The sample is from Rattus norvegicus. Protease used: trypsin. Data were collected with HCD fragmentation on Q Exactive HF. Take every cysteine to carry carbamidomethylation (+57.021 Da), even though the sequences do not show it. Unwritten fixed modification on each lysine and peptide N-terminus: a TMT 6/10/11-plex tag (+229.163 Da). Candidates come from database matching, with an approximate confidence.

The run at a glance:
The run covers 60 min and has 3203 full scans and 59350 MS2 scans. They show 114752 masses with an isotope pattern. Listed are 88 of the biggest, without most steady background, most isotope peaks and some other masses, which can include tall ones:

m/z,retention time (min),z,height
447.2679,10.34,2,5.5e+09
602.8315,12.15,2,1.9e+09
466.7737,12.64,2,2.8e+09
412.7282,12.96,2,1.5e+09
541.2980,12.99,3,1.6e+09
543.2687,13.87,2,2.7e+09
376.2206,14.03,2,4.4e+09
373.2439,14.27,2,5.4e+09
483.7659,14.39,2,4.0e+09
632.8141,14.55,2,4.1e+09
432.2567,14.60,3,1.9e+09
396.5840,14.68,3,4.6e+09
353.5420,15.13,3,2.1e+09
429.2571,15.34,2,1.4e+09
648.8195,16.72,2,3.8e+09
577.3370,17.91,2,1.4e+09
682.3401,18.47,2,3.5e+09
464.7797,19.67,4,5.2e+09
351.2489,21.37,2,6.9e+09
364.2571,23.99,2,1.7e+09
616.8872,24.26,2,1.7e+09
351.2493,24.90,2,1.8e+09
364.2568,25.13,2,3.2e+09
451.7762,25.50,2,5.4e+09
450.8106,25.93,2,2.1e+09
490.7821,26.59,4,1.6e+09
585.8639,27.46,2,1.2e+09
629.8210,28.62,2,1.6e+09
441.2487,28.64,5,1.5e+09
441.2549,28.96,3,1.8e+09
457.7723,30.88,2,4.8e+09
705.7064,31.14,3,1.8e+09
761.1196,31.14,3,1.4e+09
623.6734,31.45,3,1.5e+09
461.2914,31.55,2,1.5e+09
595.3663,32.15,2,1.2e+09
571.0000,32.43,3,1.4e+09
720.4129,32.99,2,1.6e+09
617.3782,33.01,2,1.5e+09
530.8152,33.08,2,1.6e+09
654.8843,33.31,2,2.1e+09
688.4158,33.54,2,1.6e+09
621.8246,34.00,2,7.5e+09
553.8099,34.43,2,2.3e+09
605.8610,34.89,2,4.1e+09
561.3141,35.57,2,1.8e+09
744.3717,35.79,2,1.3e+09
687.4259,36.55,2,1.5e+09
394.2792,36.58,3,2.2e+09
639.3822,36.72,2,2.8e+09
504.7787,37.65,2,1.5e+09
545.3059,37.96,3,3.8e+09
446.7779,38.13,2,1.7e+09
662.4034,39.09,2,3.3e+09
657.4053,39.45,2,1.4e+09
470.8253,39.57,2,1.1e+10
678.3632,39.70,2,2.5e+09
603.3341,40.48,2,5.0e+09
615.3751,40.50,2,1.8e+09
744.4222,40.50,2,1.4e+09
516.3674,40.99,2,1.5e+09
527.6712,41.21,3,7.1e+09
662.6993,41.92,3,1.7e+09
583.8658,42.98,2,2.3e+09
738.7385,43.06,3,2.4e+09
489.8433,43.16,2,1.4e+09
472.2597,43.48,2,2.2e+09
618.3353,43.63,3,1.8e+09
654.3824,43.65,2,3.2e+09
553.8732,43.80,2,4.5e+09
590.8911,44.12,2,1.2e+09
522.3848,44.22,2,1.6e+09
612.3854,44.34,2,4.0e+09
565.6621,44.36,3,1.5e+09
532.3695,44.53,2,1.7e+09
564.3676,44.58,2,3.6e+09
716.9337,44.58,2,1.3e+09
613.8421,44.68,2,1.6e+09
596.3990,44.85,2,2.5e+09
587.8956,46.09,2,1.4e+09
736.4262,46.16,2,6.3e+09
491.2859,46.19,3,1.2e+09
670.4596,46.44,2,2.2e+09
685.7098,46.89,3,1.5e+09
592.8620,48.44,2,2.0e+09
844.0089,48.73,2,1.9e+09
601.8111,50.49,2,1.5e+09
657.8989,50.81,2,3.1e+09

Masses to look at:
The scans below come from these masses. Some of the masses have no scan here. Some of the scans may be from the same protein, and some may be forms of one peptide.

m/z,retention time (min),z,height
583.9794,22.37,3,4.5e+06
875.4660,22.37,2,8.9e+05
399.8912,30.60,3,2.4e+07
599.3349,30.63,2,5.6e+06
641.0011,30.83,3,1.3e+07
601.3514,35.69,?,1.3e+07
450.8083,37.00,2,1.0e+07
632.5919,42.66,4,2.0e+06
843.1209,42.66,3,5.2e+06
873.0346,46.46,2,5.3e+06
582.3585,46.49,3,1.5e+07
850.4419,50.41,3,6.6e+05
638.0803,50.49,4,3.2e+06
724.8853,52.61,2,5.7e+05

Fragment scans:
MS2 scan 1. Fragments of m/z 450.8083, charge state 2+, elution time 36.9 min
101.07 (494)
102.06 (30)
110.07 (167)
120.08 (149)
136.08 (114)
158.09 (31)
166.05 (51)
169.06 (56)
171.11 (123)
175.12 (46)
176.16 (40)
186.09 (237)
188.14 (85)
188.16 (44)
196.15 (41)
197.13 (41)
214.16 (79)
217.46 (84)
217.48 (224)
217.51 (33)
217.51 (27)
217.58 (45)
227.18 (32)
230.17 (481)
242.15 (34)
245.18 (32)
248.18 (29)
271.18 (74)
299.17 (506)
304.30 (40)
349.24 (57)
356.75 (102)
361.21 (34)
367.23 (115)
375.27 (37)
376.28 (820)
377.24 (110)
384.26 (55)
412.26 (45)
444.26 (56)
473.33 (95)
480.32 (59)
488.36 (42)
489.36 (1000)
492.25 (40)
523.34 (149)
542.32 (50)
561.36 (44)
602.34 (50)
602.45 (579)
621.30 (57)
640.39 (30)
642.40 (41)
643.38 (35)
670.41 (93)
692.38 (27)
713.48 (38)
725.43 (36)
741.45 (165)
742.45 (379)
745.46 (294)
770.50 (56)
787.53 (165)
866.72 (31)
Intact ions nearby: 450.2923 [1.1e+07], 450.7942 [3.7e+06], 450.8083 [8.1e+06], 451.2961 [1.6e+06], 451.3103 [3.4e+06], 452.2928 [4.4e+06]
Best match: not identified

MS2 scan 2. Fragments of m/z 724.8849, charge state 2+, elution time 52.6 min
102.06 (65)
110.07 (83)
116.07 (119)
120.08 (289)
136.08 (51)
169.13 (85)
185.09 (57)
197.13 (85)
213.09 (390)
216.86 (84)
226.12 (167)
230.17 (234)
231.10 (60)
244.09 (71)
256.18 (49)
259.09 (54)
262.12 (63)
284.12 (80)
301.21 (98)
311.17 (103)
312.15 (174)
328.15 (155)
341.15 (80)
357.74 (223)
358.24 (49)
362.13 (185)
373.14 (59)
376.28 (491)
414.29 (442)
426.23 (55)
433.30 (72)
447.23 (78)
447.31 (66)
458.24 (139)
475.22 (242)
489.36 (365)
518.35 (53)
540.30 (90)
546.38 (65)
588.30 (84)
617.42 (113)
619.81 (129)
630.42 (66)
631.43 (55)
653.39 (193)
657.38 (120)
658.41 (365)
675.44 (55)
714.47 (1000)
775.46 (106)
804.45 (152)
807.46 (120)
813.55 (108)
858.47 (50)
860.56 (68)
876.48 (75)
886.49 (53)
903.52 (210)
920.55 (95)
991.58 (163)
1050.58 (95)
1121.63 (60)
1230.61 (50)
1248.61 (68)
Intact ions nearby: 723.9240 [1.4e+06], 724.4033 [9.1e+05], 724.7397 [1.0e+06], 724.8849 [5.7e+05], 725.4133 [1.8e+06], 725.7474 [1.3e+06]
Best match: QALDFVFAPDP
ID confidence: 99%
Marked peaks: {"y1": 116.07, "imm(F)": 120.08, "y2-H2O": 213.09, "cleaved tag": 230.17, "y2": 231.10, "y3": 328.15, "b1": 358.24, "b4": 657.38, "b5": 804.45, "b6-NH3": 886.49, "b6": 903.52, "b7": 1050.58, "b8": 1121.63}

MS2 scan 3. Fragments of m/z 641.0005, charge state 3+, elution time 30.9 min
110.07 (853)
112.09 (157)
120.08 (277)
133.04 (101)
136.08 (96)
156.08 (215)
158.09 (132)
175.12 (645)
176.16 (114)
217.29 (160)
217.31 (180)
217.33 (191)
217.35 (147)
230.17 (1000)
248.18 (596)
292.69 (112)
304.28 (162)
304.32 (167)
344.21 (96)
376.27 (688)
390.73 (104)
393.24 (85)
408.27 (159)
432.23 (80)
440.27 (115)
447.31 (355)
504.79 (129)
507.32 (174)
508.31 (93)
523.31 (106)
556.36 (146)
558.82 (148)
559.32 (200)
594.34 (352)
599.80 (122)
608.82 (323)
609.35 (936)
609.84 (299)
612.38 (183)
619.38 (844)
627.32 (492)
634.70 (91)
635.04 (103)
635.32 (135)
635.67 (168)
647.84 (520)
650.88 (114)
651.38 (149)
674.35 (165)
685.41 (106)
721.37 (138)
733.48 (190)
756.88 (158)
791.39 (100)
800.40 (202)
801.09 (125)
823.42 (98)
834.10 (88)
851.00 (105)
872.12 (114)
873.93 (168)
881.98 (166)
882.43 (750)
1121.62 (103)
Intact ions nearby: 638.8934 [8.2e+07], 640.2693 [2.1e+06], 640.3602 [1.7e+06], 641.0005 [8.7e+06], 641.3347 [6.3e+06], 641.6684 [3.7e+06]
Best match: YKEENGDFASFR
ID confidence: 98%
Marked peaks: {"imm(R-NH3)": 112.09, "imm(F)": 120.08, "imm(Y)": 136.08, "y1-NH3": 158.09, "y1": 175.12, "cleaved tag": 230.17, "b1": 393.24, "b3²⁺": 440.27, "b4²⁺": 504.79, "y5": 627.32, "prec-NH3³⁺": 635.32, "b7²⁺": 647.84, "b8²⁺": 721.37, "b2-NH3": 733.48, "b9²⁺": 756.88, "b10-H2O²⁺": 791.39, "b10²⁺": 800.40, "b11²⁺": 873.93}

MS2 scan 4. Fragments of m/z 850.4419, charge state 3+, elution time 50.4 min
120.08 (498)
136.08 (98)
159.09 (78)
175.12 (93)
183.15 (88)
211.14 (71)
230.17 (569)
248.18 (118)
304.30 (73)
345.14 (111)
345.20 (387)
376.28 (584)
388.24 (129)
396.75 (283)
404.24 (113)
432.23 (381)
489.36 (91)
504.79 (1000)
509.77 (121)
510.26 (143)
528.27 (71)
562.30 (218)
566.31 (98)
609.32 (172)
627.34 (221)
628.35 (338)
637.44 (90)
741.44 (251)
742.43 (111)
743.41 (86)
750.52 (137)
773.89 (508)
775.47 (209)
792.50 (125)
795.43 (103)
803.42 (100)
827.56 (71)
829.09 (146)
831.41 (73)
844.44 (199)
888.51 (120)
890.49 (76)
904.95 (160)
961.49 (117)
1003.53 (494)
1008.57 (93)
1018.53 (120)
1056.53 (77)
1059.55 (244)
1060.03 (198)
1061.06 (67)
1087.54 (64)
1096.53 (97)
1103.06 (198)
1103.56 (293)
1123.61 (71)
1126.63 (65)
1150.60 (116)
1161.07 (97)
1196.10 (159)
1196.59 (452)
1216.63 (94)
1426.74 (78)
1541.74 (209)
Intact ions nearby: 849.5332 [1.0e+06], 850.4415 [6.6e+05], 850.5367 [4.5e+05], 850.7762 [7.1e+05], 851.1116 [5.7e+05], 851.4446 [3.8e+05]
Best match: DSPVLFDFFEDSEPYRK
ID confidence: 99%
Marked peaks: {"imm(F)": 120.08, "imm(Y)": 136.08, "cleaved tag": 230.17, "b1": 345.20, "y1": 376.28, "y4-NH3²⁺": 388.24, "y4²⁺": 396.75, "a2": 404.24, "b2": 432.23, "y6²⁺": 504.79, "y7²⁺": 562.30, "b4": 628.35, "b5": 741.44, "y10²⁺": 773.89, "y4-NH3": 775.47, "y4": 792.50, "y11²⁺": 831.41, "prec-H2O³⁺": 844.44, "b6": 888.51, "y12²⁺": 904.95, "y13²⁺": 961.49, "b7": 1003.53, "y6": 1008.57, "y15²⁺": 1059.55, "y16²⁺": 1103.06, "y16²⁺ iso1": 1103.56, "y7": 1123.61, "b8": 1150.60, "b11": 1541.74}

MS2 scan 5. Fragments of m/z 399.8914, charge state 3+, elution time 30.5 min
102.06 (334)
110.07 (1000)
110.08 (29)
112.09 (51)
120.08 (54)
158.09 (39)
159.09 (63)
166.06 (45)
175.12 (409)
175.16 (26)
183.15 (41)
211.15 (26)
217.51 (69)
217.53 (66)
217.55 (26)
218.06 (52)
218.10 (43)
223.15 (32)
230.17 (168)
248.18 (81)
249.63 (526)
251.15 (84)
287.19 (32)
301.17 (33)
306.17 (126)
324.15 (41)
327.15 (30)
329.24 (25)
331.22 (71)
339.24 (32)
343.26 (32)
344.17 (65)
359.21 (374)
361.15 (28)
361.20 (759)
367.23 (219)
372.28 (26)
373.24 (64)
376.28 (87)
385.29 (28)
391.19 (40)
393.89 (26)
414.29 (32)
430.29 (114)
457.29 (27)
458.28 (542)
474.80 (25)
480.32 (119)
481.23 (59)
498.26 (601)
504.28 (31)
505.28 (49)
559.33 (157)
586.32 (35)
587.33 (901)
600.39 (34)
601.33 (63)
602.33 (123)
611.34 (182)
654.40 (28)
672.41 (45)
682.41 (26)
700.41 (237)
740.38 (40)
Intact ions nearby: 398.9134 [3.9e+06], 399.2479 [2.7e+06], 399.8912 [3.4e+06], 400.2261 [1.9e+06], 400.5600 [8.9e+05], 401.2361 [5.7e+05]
Best match: EVELHWR
ID confidence: 99%
Marked peaks: {"imm(E)": 102.06, "imm(H)": 110.07, "imm(R-NH3)": 112.09, "y1-NH3": 158.09, "imm(W)": 159.09, "y1": 175.12, "internal-LH-CO": 223.15, "cleaved tag": 230.17, "y3²⁺": 249.63, "internal-LH": 251.15, "y4²⁺": 306.17, "internal-HW": 324.15, "a1": 331.22, "y2-NH3": 344.17, "b1": 359.21, "y2": 361.20, "prec-H2O³⁺": 393.89, "a2": 430.29, "b2": 458.28, "y3-NH3": 481.23, "y3": 498.26, "a3": 559.33, "b3": 587.33, "y4": 611.34, "a4": 672.41, "b4": 700.41, "y5": 740.38}

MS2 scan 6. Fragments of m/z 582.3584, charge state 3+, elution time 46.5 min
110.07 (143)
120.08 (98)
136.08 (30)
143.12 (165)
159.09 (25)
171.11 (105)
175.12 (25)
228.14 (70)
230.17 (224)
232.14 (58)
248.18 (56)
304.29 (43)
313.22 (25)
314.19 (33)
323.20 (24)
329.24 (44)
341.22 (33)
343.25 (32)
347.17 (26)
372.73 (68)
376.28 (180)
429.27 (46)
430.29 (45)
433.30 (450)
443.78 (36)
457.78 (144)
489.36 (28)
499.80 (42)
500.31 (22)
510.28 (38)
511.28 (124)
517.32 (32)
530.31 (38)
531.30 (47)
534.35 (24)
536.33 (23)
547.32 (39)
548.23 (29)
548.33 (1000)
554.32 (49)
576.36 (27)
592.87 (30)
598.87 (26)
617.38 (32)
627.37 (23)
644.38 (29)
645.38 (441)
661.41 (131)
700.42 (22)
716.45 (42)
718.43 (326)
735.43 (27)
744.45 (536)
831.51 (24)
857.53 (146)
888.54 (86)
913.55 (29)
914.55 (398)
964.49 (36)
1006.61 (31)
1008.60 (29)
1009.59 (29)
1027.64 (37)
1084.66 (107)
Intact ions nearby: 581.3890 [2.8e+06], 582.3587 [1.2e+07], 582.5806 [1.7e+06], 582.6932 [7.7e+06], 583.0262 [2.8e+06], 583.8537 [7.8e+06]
Best match: VTSQVLGLGIN(deam)GK
ID confidence: 99%
Marked peaks: {"internal-LG-CO": 143.12, "internal-LG": 171.11, "internal-QV": 228.14, "cleaved tag": 230.17, "b1": 329.24, "internal-QVL": 341.22, "y1": 376.28, "b2": 430.29, "y2": 433.30, "b3": 517.32, "y3-H2O": 530.31, "y3-NH3": 531.30, "y3": 548.33, "a4": 617.38, "b4-H2O": 627.37, "b4": 645.38, "y4": 661.41, "y5": 718.43, "b5": 744.45, "y6": 831.51, "b6": 857.53, "y7": 888.54, "b7": 914.55, "b8": 1027.64, "b9": 1084.66}

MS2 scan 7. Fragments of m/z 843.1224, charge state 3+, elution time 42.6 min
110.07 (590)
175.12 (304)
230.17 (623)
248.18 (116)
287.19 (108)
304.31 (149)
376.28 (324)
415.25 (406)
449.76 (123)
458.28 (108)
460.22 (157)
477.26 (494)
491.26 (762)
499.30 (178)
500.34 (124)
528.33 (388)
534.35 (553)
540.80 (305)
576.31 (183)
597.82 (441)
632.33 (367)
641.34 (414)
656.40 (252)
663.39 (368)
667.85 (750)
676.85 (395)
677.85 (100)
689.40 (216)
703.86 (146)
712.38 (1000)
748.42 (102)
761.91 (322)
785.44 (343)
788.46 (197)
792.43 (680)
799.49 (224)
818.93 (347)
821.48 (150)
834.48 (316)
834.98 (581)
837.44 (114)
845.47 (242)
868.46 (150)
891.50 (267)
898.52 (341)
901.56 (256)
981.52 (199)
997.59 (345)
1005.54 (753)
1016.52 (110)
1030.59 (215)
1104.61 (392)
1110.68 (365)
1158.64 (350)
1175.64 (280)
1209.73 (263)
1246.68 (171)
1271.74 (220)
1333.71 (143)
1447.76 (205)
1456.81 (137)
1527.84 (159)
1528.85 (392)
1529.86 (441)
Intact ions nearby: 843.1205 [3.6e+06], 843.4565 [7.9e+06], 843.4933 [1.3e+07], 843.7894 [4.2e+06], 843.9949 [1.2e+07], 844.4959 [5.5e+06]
Best match: IDSIADHVNSAAVNVEEGTK
ID confidence: 99%
Marked peaks: {"imm(H)": 110.07, "cleaved tag": 230.17, "y1": 376.28, "b2": 458.28, "b7²⁺": 491.26, "y3": 534.35, "b8²⁺": 540.80, "b9²⁺": 597.82, "b10-H2O²⁺": 632.33, "b10²⁺": 641.34, "y4": 663.39, "b11-H2O²⁺": 667.85, "b11²⁺": 676.85, "b12-NH3²⁺": 703.86, "b12²⁺": 712.38, "b13²⁺": 761.91, "y5": 792.43, "b14²⁺": 818.93, "prec-NH3³⁺": 837.44, "b15²⁺": 868.46, "y6": 891.50, "b7": 981.52, "y7": 1005.54, "y8": 1104.61, "y9": 1175.64, "y10": 1246.68, "y11": 1333.71, "y12": 1447.76}
Likely also present: GQIQEIVLVGGSTR/2 at m/z 843.49, with y1 175.12, b2 415.25, b3 528.33, y6 576.31, y7 689.40, b5 785.44, y8 788.46, b6 898.52, b7 997.59, y10 1030.59, b8 1110.68, y11 1158.64, y12 1271.74

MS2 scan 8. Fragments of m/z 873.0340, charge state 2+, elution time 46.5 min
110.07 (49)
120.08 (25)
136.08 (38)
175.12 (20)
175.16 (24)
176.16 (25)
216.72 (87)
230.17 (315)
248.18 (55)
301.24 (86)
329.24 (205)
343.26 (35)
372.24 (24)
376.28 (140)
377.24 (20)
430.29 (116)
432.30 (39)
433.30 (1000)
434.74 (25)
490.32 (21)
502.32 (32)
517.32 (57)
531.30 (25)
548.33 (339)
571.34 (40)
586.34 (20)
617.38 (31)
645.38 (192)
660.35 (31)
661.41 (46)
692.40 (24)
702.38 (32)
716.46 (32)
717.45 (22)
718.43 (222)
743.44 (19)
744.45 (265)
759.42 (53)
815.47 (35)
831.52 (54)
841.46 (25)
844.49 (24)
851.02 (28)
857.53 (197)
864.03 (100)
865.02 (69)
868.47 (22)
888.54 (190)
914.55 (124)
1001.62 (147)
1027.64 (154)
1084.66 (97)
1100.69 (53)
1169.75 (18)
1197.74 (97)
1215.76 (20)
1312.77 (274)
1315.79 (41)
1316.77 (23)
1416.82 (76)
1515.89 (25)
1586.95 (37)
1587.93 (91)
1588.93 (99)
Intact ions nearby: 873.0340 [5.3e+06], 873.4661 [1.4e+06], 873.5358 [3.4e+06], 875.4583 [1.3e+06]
Same neutral mass as scan 6, in a different charge state and at about the same time. Recurring here: that scan's b9, y1, y2, y3, y4, y5, y6 and y7.
Best match: VTSQVLGLGIN(deam)GK
ID confidence: 99%
Marked peaks: {"cleaved tag": 230.17, "a1": 301.24, "b1": 329.24, "y1": 376.28, "b2": 430.29, "y2": 433.30, "b3": 517.32, "y3-NH3": 531.30, "y3": 548.33, "a4": 617.38, "b4": 645.38, "y4": 661.41, "y5": 718.43, "b5": 744.45, "y6": 831.52, "b6": 857.53, "prec-H2O²⁺": 864.03, "y7": 888.54, "b7": 914.55, "y8": 1001.62, "b8": 1027.64, "b9": 1084.66, "y9": 1100.69, "a10": 1169.75, "b10": 1197.74, "b11": 1312.77, "y11": 1315.79, "y12": 1416.82}

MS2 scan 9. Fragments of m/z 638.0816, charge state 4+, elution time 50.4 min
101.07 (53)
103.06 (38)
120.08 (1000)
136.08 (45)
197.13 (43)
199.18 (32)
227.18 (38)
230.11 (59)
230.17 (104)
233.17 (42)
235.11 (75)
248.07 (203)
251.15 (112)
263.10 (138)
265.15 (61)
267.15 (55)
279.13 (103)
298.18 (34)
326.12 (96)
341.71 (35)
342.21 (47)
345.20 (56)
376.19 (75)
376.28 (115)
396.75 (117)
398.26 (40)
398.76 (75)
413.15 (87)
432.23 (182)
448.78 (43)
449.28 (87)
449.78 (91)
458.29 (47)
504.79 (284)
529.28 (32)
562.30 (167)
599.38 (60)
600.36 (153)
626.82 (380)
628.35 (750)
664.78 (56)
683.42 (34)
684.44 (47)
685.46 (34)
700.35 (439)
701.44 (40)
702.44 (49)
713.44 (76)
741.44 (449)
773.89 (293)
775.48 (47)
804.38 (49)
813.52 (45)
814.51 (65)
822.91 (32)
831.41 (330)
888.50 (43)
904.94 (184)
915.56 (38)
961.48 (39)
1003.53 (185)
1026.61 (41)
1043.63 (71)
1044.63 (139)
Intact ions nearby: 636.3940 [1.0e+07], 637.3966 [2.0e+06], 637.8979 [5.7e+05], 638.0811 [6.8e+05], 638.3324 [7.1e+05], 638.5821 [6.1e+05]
The same neutral mass as scan 4, at another charge and at about the same time. Recurring here: that scan's y1, y4²⁺, y6²⁺, y7²⁺, y10²⁺, y11²⁺, y12²⁺ and y13²⁺.
Best match: DSPVLFDFFEDSEPYRK
ID confidence: 99%
Marked peaks: {"imm(F)": 120.08, "imm(Y)": 136.08, "internal-PV": 197.13, "cleaved tag": 230.17, "internal-FD-CO": 235.11, "internal-FD": 263.10, "b1": 345.20, "internal-LFD": 376.19, "y1": 376.28, "y4²⁺": 396.75, "b2": 432.23, "y6²⁺": 504.79, "b3": 529.28, "y7²⁺": 562.30, "y8²⁺": 626.82, "b4": 628.35, "y9²⁺": 700.35, "a5": 713.44, "b5": 741.44, "y10²⁺": 773.89, "y11²⁺": 831.41, "b6": 888.50, "y12²⁺": 904.94, "y13²⁺": 961.48, "b7": 1003.53}

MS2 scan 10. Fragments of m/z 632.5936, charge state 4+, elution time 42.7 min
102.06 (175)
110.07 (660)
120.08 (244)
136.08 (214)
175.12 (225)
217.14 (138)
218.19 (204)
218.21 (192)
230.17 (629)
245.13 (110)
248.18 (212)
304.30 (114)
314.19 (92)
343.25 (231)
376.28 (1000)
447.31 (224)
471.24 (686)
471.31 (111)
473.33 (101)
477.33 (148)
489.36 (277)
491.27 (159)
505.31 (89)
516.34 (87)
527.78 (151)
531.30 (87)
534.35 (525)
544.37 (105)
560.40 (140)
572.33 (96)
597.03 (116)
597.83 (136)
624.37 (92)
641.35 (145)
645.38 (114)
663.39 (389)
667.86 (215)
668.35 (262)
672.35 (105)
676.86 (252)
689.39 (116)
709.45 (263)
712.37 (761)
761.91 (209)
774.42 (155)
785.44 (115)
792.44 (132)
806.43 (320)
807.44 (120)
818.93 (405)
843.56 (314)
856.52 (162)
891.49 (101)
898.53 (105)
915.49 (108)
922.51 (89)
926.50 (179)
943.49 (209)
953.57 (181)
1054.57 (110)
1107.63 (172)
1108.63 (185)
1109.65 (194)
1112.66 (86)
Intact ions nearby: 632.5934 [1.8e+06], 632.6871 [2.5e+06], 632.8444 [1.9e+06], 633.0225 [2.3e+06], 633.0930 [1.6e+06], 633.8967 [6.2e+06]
Same neutral mass as scan 7, in a different charge state and at about the same time. The peaks in common include scan 7's b12²⁺, b13²⁺, b14²⁺, y1, y3, y4, y5 and y6.
Best match: IDSIADHVNSAAVNVEEGTK
ID confidence: 99%
Marked peaks: {"imm(E)": 102.06, "imm(H)": 110.07, "cleaved tag": 230.17, "b1": 343.25, "y1": 376.28, "y2": 477.33, "b7²⁺": 491.27, "y3-H2O": 516.34, "y3": 534.35, "b9²⁺": 597.83, "b10²⁺": 641.35, "y4-H2O": 645.38, "y4": 663.39, "b11-H2O²⁺": 667.86, "b11-NH3²⁺": 668.35, "b11²⁺": 676.86, "b12²⁺": 712.37, "b13²⁺": 761.91, "y5-H2O": 774.42, "y5": 792.44, "b14²⁺": 818.93, "y6": 891.49, "y16-H2O²⁺": 926.50}

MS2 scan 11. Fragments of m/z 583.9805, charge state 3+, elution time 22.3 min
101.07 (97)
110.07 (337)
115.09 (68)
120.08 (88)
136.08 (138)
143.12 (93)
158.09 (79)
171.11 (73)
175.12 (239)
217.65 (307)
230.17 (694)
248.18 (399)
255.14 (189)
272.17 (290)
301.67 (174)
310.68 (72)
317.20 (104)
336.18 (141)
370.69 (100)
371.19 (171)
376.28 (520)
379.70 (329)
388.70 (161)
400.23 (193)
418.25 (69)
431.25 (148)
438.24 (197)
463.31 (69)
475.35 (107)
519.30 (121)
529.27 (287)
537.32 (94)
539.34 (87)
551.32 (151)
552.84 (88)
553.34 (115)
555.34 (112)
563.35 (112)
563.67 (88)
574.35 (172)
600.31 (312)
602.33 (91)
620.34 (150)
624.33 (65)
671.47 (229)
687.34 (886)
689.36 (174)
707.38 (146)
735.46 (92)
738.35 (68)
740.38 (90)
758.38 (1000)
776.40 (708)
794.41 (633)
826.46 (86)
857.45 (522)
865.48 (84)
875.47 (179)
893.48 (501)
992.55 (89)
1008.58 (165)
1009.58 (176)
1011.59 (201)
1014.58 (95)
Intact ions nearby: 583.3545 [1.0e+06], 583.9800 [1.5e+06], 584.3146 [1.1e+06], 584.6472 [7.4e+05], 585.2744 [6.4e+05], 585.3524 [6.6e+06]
Best match: TSTTSSVVASAEQPR
ID confidence: 99%
Marked peaks: {"imm(Q)": 101.07, "internal-VA-CO": 143.12, "y1-NH3": 158.09, "internal-VA": 171.11, "y1": 175.12, "cleaved tag": 230.17, "y2-NH3": 255.14, "y2": 272.17, "y7-H2O²⁺": 370.69, "y7²⁺": 379.70, "y3": 400.23, "b2": 418.25, "b3": 519.30, "y4": 529.27, "y5": 600.31, "b4-H2O": 602.33, "b4": 620.34, "y6": 687.34, "b5-H2O": 689.36, "b5": 707.38, "y7-H2O": 740.38, "y7": 758.38, "b6-H2O": 776.40, "b6": 794.41, "y8": 857.45, "a7": 865.48, "b7-H2O": 875.47, "b7": 893.48, "b8": 992.55}

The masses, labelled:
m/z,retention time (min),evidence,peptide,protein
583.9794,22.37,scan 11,TSTTSSVVASAEQPR,Ppp1r2
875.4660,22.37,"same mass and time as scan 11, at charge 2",TSTTSSVVASAEQPR,Ppp1r2
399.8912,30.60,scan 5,EVELHWR,Mapkapk2
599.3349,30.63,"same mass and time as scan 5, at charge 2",EVELHWR,Mapkapk2
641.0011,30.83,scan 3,YKEENGDFASFR,Hrgl1
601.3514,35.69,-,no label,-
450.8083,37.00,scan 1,no label,-
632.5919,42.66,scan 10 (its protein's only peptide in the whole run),IDSIADHVNSAAVNVEEGTK,Stx17 (rests on one peptide)
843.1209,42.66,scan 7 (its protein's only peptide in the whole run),IDSIADHVNSAAVNVEEGTK,Stx17 (rests on one peptide)
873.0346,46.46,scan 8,VTSQVLGLGIN(deam)GK,Mapkapk2
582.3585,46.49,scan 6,VTSQVLGLGIN(deam)GK,Mapkapk2
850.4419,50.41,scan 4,DSPVLFDFFEDSEPYRK,Hrgl1
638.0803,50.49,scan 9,DSPVLFDFFEDSEPYRK,Hrgl1
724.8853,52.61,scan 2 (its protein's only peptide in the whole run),QALDFVFAPDP,Asphd1 (rests on one peptide)

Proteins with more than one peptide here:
- Scans 3, 4 and 9: 2 peptides of Histidine-rich glycoprotein (Hrgl1, A6JS41). These scans cover residues 149-165 and 174-185 of its 526 residues.
- Scans 5, 6 and 8: 2 peptides of non-specific serine/threonine protein kinase (Mapkapk2, Q80ZF4). These scans cover residues 51-63 and 90-96 of its 386 residues.